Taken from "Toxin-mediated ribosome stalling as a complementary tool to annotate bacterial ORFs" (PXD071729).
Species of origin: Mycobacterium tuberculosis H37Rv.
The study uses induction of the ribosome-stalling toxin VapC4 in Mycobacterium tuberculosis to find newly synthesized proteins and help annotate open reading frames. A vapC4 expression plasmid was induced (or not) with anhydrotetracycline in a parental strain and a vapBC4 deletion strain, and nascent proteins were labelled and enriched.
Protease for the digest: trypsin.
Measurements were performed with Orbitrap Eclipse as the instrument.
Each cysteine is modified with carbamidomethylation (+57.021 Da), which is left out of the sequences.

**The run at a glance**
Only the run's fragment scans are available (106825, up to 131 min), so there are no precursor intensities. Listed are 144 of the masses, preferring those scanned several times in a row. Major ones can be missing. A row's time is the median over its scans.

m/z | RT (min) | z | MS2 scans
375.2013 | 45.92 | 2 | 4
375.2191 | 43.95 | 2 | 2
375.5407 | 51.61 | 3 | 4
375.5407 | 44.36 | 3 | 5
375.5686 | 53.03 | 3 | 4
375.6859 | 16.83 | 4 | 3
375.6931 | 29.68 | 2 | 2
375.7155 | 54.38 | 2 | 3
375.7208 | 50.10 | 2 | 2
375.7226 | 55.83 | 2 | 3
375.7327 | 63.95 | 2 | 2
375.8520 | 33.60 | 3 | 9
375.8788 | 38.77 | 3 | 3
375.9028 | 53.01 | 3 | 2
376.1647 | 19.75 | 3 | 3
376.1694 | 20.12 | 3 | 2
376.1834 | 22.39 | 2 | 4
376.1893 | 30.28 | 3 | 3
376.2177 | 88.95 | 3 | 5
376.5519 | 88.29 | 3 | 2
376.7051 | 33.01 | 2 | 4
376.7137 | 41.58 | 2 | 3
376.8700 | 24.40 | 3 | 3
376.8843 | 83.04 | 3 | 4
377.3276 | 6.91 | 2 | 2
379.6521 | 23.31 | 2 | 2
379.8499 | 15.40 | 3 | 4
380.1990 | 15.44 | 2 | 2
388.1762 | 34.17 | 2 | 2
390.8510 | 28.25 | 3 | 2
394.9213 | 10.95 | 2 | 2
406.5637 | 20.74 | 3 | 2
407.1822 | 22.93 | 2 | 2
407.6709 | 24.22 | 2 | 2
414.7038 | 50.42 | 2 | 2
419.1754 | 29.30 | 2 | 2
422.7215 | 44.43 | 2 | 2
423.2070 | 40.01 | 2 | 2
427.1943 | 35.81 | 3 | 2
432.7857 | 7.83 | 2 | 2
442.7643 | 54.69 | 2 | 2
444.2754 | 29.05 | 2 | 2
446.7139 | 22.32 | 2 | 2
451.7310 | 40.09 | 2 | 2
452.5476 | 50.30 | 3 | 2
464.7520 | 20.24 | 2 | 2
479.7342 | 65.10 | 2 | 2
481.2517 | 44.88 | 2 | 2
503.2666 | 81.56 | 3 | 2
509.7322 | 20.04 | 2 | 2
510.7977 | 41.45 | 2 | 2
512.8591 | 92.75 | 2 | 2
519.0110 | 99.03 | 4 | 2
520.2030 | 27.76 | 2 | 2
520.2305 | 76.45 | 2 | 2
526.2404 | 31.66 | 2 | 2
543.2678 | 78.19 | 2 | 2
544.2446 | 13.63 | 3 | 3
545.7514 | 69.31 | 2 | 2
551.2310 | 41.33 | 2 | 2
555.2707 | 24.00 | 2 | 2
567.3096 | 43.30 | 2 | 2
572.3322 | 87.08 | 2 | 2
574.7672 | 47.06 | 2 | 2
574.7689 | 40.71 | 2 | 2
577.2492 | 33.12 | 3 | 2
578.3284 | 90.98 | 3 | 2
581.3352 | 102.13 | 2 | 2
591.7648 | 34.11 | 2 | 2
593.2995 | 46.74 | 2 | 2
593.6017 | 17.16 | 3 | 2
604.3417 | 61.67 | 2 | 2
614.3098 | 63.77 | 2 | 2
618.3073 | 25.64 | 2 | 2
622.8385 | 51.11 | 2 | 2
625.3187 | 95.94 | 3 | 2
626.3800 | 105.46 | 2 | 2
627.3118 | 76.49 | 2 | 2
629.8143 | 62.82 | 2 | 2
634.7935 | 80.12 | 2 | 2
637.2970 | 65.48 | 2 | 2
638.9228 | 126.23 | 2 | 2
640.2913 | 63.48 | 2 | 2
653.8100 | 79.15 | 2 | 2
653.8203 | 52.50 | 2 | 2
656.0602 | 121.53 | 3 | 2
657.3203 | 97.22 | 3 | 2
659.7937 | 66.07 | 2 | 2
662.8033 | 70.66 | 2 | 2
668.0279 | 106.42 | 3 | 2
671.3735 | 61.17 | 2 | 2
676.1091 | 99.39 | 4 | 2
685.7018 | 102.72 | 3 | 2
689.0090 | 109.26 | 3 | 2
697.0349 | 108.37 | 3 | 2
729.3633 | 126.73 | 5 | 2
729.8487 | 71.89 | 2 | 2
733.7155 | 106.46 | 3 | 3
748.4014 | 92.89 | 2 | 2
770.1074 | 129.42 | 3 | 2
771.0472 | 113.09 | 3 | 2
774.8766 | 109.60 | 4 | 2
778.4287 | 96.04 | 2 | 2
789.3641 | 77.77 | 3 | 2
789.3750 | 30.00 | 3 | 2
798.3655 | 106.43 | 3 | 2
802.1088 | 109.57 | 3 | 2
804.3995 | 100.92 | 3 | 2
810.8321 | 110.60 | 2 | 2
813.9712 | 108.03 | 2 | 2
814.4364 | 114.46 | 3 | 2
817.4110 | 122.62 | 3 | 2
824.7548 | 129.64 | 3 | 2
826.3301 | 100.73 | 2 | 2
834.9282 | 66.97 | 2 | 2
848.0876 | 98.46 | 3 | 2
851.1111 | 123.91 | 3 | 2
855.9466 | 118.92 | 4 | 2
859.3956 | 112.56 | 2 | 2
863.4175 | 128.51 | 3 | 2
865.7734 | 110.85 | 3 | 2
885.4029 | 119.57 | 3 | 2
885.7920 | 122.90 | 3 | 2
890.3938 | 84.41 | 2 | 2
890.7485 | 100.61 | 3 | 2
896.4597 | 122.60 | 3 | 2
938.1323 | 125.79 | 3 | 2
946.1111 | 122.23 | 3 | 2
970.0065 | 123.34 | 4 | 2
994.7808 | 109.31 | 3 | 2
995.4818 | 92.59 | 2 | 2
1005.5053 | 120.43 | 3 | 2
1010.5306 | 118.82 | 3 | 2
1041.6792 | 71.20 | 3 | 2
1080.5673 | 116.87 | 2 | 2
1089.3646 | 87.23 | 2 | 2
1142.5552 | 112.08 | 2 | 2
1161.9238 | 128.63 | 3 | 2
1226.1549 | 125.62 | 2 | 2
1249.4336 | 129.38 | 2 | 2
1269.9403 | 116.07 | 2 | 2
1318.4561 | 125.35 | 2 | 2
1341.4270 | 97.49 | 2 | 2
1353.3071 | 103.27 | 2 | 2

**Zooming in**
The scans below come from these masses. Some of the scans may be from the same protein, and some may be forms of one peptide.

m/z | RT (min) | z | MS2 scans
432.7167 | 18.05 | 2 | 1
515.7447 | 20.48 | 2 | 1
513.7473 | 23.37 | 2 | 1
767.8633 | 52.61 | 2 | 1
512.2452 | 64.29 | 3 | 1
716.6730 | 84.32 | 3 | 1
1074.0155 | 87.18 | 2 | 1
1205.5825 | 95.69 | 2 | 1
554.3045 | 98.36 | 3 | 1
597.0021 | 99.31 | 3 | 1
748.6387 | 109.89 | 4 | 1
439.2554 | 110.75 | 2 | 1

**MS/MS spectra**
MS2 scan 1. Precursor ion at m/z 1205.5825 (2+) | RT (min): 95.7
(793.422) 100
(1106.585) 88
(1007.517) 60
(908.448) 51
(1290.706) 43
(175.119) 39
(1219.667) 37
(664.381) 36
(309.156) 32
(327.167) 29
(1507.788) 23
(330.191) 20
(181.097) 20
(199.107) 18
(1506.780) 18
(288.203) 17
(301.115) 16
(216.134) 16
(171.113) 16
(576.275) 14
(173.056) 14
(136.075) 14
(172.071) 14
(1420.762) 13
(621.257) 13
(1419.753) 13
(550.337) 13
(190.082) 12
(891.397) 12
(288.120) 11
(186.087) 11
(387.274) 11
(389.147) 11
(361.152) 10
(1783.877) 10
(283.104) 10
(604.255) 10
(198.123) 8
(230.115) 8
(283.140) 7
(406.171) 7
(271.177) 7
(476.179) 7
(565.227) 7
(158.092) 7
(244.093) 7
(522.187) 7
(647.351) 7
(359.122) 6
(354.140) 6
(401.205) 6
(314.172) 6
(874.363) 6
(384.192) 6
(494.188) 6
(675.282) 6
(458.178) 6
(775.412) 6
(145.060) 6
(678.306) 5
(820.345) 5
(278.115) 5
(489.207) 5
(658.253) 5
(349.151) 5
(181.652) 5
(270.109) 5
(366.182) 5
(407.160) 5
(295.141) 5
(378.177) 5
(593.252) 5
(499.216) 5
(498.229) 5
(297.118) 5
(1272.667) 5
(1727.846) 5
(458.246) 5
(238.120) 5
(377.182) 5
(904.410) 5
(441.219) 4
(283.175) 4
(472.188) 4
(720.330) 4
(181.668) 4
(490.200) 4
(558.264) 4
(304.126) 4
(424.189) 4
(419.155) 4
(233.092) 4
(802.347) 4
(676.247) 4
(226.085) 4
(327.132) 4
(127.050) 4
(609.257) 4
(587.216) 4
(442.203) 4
Matched peaks: 175.119 y_1+, 288.203 y_2+, 387.274 y_3+, 550.337 y_4+, 664.381 y_5+, 793.422 y_6+, 908.448 y_7+, 1007.517 y_8+, 1106.585 y_9+, 1219.667 y_10+, 1290.706 y_11+, 1419.753 y_12+, 1506.780 y_13+, 1783.877 y_16+, 173.056 b_2+, 301.115 b_3+, 499.216 b_5+, 158.092 y_1-NH3+, 271.177 y_2-NH3+, 647.351 y_5-NH3+, 775.412 y_6-H2O+, 283.104 b_3-H2O+, 609.257 b_6-H2O+, 145.060 a_2+, 171.113 internal PT-CO, 181.097 internal PT-H2O, 186.087 internal GQ, 199.107 internal PT, 230.115 internal TQ, 244.093 internal EN, 270.109 internal SEA-H2O, 278.115 internal NY, 283.140 internal GQP, 288.120 internal SEA, 309.156 internal QPT-H2O, 314.172 internal EAI, 327.167 internal QPT, 359.122 internal DEN, 377.182 internal NYV, 389.147 internal ENY-H2O, 401.205 internal SEAI, 406.171 internal QGGY, 407.160 internal ENY, 522.187 internal DENY, 136.075 imm. Y, 1420.762 y_12+ isotope, 1507.788 y_13+ isotope
Putative peptide: DGQPTQGGYSEAIVVDENYVLR [almost certain]

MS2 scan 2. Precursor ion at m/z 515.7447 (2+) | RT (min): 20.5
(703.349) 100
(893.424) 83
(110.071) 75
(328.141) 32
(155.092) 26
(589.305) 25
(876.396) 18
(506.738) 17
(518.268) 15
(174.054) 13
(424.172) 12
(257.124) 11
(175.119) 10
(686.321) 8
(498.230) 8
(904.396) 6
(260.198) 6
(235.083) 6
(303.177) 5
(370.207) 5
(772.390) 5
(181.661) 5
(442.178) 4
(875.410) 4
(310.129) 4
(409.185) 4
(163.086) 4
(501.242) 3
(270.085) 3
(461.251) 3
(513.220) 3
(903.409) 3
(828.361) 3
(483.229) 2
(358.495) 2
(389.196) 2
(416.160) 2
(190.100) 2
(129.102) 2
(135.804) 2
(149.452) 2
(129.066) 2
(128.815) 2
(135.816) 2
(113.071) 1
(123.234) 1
Matched peaks: 175.119 y_1+, 461.251 y_4+, 518.268 y_5+, 589.305 y_6+, 703.349 y_7+, 893.424 y_8+, 328.141 b_2+, 513.220 b_4+, 501.242 y_5-NH3+, 686.321 y_7-NH3+, 875.410 y_8-H2O+, 876.396 y_8-NH3+, 310.129 b_2-H2O+, 424.172 b_3-H2O+, 506.738 precursor-H2O++, 129.066 internal AG, 110.071 imm. H
Putative peptide: HW(kyn)NAGANTR [highly likely]

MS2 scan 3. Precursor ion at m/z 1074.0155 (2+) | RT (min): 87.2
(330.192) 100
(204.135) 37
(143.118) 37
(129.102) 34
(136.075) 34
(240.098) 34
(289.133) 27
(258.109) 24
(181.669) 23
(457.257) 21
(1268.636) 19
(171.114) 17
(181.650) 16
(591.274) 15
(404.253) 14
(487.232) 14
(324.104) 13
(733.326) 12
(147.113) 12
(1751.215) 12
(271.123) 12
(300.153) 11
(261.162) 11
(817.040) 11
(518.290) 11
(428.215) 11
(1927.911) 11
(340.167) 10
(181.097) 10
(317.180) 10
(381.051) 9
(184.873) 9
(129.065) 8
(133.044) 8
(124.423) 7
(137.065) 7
Matched peaks: 147.113 y_1+, 204.135 y_2+, 404.253 y_4+, 518.290 y_5+, 1268.636 y_12+, 171.114 b_2+, 300.153 b_3+, 428.215 b_4+, 591.274 b_5+, 129.102 y_1-H2O+, 143.118 a_2+, 487.232 internal PGANF, 133.044 imm. C(cam), 136.075 imm. Y
Putative peptide: GIEQYCKPGANFTYNSIGK [almost certain]

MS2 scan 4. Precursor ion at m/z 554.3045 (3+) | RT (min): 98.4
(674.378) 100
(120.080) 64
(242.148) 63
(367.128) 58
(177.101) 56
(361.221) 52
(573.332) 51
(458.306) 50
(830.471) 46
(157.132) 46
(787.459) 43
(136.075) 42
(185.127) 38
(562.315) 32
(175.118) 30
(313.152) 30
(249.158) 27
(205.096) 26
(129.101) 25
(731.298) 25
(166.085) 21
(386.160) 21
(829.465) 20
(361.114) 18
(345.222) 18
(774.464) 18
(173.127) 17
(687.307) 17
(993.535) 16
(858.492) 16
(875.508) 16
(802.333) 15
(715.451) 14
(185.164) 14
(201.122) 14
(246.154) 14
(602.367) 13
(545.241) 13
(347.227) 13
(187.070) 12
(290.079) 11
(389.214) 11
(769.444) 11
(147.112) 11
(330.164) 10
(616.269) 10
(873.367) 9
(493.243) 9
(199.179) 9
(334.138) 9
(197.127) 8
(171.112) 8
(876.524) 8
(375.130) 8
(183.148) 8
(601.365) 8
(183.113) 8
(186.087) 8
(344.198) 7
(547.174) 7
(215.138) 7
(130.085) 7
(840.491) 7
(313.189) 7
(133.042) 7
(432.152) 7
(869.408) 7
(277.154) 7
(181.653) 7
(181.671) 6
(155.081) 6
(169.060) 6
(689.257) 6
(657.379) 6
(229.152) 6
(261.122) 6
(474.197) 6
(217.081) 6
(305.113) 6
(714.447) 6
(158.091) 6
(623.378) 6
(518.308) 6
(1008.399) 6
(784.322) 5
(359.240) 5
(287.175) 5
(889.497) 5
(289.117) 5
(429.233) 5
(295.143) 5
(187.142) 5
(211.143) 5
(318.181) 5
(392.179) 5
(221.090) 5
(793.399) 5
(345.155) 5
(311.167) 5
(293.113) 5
Matched peaks: 147.112 y_1+, 347.227 y_3+, 562.315 y_5+, 774.464 y_7+, 875.508 y_8+, 171.112 b_2+, 242.148 b_3+, 687.307 b_8+, 129.101 y_1-H2O+, 130.085 y_1-NH3+, 858.492 y_8-NH3+, 869.408 b_10-H2O+
Putative peptide: LGAAMGADVTVLSQSLK [highly likely]
Another precursor seems to contribute: LACEAADAALTDLVAR [z=3] - 175.118 y_1+, 185.127 b_2+, 246.154 y_2+, 345.155 b_3+, 345.222 y_3+, 458.306 y_4+, 474.197 b_4+, 573.332 y_5+, 616.269 b_6+, 674.378 y_6+, 731.298 b_7+, 787.459 y_7+, 802.333 b_8+, 873.367 b_9+

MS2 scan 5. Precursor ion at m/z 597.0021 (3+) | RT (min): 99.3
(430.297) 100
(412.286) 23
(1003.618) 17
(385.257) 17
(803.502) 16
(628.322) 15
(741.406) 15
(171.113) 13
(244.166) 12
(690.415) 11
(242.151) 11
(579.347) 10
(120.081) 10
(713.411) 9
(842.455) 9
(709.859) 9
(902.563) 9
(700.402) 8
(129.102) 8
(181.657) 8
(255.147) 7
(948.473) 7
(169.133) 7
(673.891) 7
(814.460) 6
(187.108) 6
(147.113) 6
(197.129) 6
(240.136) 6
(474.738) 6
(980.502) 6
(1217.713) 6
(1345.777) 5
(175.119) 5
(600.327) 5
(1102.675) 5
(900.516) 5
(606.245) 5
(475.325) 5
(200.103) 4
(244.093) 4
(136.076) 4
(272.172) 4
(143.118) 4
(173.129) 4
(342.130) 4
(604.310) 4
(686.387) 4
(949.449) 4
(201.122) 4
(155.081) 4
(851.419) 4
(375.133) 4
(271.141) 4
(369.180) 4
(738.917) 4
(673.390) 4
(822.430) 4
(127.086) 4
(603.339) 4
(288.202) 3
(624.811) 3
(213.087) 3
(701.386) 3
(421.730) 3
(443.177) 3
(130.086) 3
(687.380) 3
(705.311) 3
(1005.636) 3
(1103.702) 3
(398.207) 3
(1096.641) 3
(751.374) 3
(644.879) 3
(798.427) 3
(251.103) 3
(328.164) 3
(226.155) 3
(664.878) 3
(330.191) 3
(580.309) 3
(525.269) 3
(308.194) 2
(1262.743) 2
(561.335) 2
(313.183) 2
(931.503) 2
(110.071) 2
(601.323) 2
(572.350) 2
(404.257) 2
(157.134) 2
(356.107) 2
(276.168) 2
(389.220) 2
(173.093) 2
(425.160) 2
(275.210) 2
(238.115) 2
Compared with scan 4, this peptide measures about 128.09 Da heavier. Recurring here: scan 4's b_2+, b_3+ and y_1+. Shifted by that mass: scan 4's y_3+ to 475.325 (y_4+ here), y_5+ to 690.415 (y_6+ here), y_7+ to 902.563 (y_8+ here), y_8+ to 1003.618 (y_9+ here).
Matched peaks: 147.113 y_1+, 275.210 y_2+, 475.325 y_4+, 690.415 y_6+, 803.502 y_7+, 902.563 y_8+, 1003.618 y_9+, 1102.675 y_10+, 1217.713 y_11+, 644.879 y_12++, 1345.777 y_13+, 673.390 y_13++, 738.917 y_14++, 171.113 b_2+, 242.151 b_3+, 313.183 b_4+, 129.102 y_1-H2O+, 130.086 y_1-NH3+, 664.878 y_13-NH3++, 143.118 a_2+, 200.103 internal GAA, 244.093 internal GAD, 375.133 internal MGAD
Putative peptide: LGAAMGADVTVLSQSLKK [almost certain]

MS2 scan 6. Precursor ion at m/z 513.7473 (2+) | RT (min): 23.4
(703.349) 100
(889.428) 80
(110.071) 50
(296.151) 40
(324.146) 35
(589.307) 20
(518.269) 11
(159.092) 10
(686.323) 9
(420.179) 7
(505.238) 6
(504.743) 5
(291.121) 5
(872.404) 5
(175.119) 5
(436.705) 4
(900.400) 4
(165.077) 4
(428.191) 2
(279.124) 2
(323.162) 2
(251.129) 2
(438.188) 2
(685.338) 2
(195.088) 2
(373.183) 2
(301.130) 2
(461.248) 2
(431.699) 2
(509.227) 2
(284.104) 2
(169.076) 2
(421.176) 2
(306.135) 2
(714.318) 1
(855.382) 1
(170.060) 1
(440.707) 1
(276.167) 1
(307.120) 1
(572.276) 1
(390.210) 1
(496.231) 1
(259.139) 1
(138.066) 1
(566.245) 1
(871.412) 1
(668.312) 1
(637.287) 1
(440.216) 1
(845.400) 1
Compared with scan 2, the neutral mass is about 3.99 Da lighter. Shared peaks include that scan's y_1+, y_4+, y_5+, y_6+ and y_7+. Shifted by that mass: scan 2's b_2+ to 324.146, b_4+ to 509.227, y_8+ to 889.428.
Matched peaks: 175.119 y_1+, 276.167 y_2+, 390.210 y_3+, 461.248 y_4+, 518.269 y_5+, 589.307 y_6+, 703.349 y_7+, 889.428 y_8+, 324.146 b_2+, 438.188 b_3+, 509.227 b_4+, 566.245 b_5+, 637.287 b_6+, 259.139 y_2-NH3+, 373.183 y_3-NH3+, 572.276 y_6-NH3+, 685.338 y_7-H2O+, 686.323 y_7-NH3+, 871.412 y_8-H2O+, 872.404 y_8-NH3+, 436.705 y_8-NH3++, 306.135 b_2-H2O+, 420.179 b_3-H2O+, 296.151 a_2+, 504.743 precursor-H2O++, 505.238 precursor-NH3++, 301.130 internal WN, 110.071 imm. H, 159.092 imm. W
Putative peptide: HWNAGANTR [almost certain]

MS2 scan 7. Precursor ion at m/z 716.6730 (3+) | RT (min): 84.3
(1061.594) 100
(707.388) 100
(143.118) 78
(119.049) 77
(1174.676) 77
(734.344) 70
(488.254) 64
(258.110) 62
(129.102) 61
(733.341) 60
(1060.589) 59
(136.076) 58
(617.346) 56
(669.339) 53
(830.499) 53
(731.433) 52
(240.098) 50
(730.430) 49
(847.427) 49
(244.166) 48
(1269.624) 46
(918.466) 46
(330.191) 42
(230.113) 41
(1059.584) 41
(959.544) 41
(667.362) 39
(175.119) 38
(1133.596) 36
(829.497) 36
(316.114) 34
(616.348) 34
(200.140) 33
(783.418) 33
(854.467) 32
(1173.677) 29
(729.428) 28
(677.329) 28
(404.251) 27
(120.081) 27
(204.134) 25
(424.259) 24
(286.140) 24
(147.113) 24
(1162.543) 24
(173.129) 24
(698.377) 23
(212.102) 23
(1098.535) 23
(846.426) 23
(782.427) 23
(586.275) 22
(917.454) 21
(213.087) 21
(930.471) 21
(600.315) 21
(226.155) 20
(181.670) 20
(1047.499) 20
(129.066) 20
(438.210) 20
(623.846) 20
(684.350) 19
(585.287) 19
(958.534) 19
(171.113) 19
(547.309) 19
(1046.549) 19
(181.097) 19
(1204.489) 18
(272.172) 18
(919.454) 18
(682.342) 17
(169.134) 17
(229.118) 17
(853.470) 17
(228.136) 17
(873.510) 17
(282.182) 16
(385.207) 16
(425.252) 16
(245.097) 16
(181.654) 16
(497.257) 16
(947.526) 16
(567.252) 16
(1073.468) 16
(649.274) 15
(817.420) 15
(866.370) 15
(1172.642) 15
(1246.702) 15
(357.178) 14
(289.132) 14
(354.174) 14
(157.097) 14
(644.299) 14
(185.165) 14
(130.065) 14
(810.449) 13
Against scan 3, this peptide measures about 0.98 Da heavier. The peaks in common include that scan's b_2+, y_1+, y_2+ and y_4+. Moved by the same mass: scan 3's y_12+ to 1269.624.
Matched peaks: 147.113 y_1+, 204.134 y_2+, 404.251 y_4+, 682.342 y_6+, 930.471 y_8+, 1269.624 y_12+, 171.113 b_2+, 129.102 y_1-H2O+, 143.118 a_2+, 120.081 imm. F, 136.076 imm. Y
Putative peptide: GIEQYCKPGANFTYN(deam)SIGK [more likely than not]

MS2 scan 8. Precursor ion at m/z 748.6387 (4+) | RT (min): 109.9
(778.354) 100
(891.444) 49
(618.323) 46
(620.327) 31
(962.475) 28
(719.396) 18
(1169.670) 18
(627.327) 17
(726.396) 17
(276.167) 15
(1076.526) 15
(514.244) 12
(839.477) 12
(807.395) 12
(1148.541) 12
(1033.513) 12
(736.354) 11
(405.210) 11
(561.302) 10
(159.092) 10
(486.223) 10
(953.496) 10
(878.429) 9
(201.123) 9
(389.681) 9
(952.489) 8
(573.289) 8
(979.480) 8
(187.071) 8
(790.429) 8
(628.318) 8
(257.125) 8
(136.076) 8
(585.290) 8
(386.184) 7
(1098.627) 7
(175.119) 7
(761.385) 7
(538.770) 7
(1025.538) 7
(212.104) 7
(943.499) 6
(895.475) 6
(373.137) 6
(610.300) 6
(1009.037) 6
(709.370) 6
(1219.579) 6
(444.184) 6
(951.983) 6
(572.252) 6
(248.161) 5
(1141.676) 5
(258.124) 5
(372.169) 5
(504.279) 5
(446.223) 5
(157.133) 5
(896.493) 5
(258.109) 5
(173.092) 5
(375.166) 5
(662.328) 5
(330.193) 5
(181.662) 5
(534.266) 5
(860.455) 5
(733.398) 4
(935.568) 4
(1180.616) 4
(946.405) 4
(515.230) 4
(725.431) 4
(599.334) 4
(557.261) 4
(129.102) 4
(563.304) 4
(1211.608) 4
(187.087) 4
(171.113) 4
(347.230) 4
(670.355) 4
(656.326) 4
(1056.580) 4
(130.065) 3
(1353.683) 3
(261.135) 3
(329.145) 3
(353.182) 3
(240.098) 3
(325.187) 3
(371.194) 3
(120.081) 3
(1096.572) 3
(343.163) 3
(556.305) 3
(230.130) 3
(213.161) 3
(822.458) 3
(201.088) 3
Matched peaks: 248.161 y_2+, 347.230 y_3+, 563.304 y_5+, 620.327 y_6+, 719.396 y_7+, 790.429 y_8+, 201.088 b_2+, 444.184 b_4+, 572.252 b_5+, 946.405 b_8+, 129.102 y_1-H2O+, 230.130 y_4-NH3++, 1096.572 y_22-NH3++, 173.092 a_2+, 136.076 imm. Y, 159.092 imm. W
Putative peptide: AEWGQPNYPVVPGHEIAGVVTAVGSEVTK [highly likely]
Another precursor seems to contribute: AWQQIVLGEADAAICGGVETR [z=3] - 175.119 y_1+, 258.124 b_2+, 276.167 y_2+, 386.184 b_3+, 405.210 y_3+, 504.279 y_4+, 514.244 b_4+, 561.302 y_5+, 618.323 y_6+, 627.327 b_5+, 726.396 b_6+, 778.354 y_7+, 839.477 b_7+, 891.444 y_8+, 962.475 y_9+, 1025.538 b_9+, 1033.513 y_10+, 1148.541 y_11+, 1211.608 b_11+, 1219.579 y_12+, 1353.683 b_13+

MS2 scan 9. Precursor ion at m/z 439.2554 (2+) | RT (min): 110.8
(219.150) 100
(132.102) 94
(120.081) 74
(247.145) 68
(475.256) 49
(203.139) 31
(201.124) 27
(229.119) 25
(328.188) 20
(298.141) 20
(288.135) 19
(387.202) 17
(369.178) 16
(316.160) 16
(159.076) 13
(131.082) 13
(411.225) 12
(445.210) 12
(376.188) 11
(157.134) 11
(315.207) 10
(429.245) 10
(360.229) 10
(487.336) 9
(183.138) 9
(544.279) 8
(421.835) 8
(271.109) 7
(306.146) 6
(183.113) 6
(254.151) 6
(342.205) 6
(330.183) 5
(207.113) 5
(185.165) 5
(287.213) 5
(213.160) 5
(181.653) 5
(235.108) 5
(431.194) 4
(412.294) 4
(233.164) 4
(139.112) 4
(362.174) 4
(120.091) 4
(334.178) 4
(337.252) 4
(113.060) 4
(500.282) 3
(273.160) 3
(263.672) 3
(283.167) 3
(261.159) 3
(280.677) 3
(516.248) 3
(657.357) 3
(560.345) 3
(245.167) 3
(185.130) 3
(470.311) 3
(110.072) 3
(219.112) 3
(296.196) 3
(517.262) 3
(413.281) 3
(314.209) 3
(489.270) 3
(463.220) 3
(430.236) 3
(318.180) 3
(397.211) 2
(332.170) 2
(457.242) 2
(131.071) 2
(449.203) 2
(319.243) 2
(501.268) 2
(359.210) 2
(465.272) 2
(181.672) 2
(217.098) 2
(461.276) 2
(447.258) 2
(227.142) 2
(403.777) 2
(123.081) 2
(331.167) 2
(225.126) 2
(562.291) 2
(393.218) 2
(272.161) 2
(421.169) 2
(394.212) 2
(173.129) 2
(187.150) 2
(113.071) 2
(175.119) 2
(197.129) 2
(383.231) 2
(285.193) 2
Matched peaks: 132.102 y_1+, 203.139 y_2+, 247.145 b_2+, 360.229 b_3+, 475.256 b_4+, 185.130 y_2-H2O+, 272.161 y_3-H2O+, 457.242 b_4-H2O+, 657.357 b_6-H2O+, 219.150 a_2+, 447.258 a_4+, 131.082 internal SA-CO, 159.076 internal SA, 173.129 internal IS-CO, 183.113 internal IS-H2O, 185.165 internal VI-CO, 201.124 internal IS, 213.160 internal VI, 229.119 internal ID, 328.188 internal VID, 342.205 internal IDI, 120.081 imm. F
Putative peptide: FVIDISAL [highly likely]

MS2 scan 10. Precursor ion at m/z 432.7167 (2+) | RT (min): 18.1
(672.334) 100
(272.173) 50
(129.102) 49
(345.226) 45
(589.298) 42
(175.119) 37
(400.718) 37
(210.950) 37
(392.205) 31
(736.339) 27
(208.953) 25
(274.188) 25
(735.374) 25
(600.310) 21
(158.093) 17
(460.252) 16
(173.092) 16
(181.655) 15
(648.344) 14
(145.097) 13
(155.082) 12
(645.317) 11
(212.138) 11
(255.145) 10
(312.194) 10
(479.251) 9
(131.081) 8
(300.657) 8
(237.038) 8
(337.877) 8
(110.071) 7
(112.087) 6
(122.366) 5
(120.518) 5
Matched peaks: 175.119 y_1+, 345.226 y_3+, 460.252 y_4+, 589.298 y_5+, 736.339 y_6+, 158.093 y_1-NH3+, 672.334 y_6-CH4SO+, 212.138 b_2-CH4SO+, 400.718 precursor-CH4SO++, 112.087 imm. R-NH3
Putative peptide: KM(ox)EDGLR [almost certain]

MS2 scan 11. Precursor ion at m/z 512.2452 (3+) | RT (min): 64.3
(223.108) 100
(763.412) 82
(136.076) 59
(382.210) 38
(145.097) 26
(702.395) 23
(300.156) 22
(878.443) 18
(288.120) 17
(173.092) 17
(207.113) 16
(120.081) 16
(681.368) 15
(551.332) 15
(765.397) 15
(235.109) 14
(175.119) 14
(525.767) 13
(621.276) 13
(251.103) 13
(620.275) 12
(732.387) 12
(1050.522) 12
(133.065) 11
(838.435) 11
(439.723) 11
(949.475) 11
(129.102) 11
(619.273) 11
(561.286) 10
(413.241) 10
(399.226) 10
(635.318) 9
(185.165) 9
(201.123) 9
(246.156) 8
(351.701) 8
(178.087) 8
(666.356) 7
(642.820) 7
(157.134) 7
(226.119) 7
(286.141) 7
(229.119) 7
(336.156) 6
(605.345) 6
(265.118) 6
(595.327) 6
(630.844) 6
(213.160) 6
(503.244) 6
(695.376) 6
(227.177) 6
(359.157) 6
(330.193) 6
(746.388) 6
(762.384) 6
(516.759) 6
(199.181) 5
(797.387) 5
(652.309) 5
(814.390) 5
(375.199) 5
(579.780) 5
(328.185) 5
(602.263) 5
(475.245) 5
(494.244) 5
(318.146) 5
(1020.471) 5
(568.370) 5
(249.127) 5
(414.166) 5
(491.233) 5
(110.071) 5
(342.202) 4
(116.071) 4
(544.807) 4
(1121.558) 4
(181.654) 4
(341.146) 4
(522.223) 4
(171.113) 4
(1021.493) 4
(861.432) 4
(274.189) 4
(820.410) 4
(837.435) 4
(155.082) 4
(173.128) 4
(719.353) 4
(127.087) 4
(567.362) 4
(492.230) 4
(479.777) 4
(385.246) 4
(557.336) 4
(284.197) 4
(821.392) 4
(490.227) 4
Matched peaks: 551.332 y_4+, 666.356 y_5+, 763.412 y_6+, 382.210 y_6++, 878.443 y_7+, 439.723 y_7++, 949.475 y_8+, 475.245 y_8++, 1050.522 y_9+, 525.767 y_9++, 1121.558 y_10+, 561.286 y_10++, 642.820 y_11++, 251.103 b_2+, 414.166 b_3+, 129.102 y_1-H2O+, 746.388 y_6-NH3+, 516.759 y_9-H2O++, 223.108 a_2+, 145.097 internal AT-CO, 155.082 internal AT-H2O, 173.092 internal AT, 207.113 internal YA-CO, 235.109 internal YA, 288.120 internal TAD, 318.146 internal YAT-H2O, 336.156 internal YAT, 359.157 internal ATAD, 120.081 imm. F, 136.076 imm. Y
Putative peptide: SYYATADPDTFRK [almost certain]

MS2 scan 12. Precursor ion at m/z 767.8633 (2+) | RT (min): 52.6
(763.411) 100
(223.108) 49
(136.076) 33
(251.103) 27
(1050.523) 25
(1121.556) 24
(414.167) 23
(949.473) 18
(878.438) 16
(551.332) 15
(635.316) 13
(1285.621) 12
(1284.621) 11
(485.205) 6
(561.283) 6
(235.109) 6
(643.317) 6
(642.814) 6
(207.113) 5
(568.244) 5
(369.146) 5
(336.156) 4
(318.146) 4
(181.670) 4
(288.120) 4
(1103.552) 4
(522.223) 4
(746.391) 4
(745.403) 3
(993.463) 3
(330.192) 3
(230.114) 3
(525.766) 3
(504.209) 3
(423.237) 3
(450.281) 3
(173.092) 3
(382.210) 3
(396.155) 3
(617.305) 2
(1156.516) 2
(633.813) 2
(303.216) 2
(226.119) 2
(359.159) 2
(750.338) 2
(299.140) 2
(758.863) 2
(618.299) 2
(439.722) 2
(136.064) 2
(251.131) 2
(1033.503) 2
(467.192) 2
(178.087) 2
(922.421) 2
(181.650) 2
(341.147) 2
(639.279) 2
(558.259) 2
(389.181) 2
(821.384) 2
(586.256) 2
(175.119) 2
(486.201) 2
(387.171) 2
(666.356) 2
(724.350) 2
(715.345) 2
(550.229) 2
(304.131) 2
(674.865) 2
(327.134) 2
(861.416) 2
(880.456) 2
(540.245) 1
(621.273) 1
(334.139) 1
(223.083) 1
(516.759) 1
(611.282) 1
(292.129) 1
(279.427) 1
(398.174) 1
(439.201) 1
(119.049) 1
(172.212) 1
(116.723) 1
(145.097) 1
The same neutral mass as scan 11, at another charge, but 12 min earlier. Shared peaks include that scan's y_7+, y_7++, y_8+, y_9+, y_9++, y_10+, y_10++ and y_11++.
Matched peaks: 303.216 y_2+, 450.281 y_3+, 551.332 y_4+, 666.356 y_5+, 763.411 y_6+, 382.210 y_6++, 878.438 y_7+, 439.722 y_7++, 949.473 y_8+, 1050.523 y_9+, 525.766 y_9++, 1121.556 y_10+, 561.283 y_10++, 1284.621 y_11+, 642.814 y_11++, 724.350 y_12++, 251.103 b_2+, 414.167 b_3+, 485.205 b_4+, 586.256 b_5+, 745.403 y_6-H2O+, 746.391 y_6-NH3+, 861.416 y_7-NH3+, 1033.503 y_9-NH3+, 516.759 y_9-H2O++, 1103.552 y_10-H2O+, 633.813 y_11-H2O++, 715.345 y_12-H2O++, 396.155 b_3-H2O+, 467.192 b_4-H2O+, 568.244 b_5-H2O+, 639.279 b_6-H2O+, 223.108 a_2+, 558.259 a_5+, 758.863 precursor-H2O++, 145.097 internal AT-CO, 173.092 internal AT, 207.113 internal YA-CO, 235.109 internal YA, 288.120 internal TAD, 299.140 internal YY-CO, 318.146 internal YAT-H2O, 327.134 internal YY, 336.156 internal YAT, 359.159 internal ATAD, 398.174 internal YYA, 617.305 internal PDTFR, 136.076 imm. Y, 643.317 y_11++ isotope, 1285.621 y_11+ isotope
Putative peptide: SYYATADPDTFRK [almost certain]

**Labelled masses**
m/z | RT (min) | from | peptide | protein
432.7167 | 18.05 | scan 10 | KM(ox)EDGLR | adhC
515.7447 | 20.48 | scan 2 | HW(kyn)NAGANTR | adhC
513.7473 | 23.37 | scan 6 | HWNAGANTR | adhC
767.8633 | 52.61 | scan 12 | SYYATADPDTFRK | adhC
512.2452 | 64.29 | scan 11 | SYYATADPDTFRK | adhC
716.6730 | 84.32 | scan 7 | GIEQYCKPGANFTYN(deam)SIGK (uncertain) | adhC, if the peptide is right
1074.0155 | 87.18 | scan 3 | GIEQYCKPGANFTYNSIGK | adhC
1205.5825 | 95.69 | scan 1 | DGQPTQGGYSEAIVVDENYVLR | adhC
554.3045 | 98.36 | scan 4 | LGAAMGADVTVLSQSLK | adhC
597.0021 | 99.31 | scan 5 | LGAAMGADVTVLSQSLKK | adhC
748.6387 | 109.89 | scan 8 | AEWGQPNYPVVPGHEIAGVVTAVGSEVTK | adhC
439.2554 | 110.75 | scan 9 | FVIDISAL | adhC

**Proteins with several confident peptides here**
- Scans 1, 2, 3, 4, 5, 6, 8, 9, 10, 11 and 12: 9 peptides of NADP-dependent alcohol dehydrogenase C (adhC, P9WQC5). These scans cover residues 50-78, 103-143, 169-177, 193-216, 221-233 and 339-346 of its 346 residues. Scan 7 may belong here too.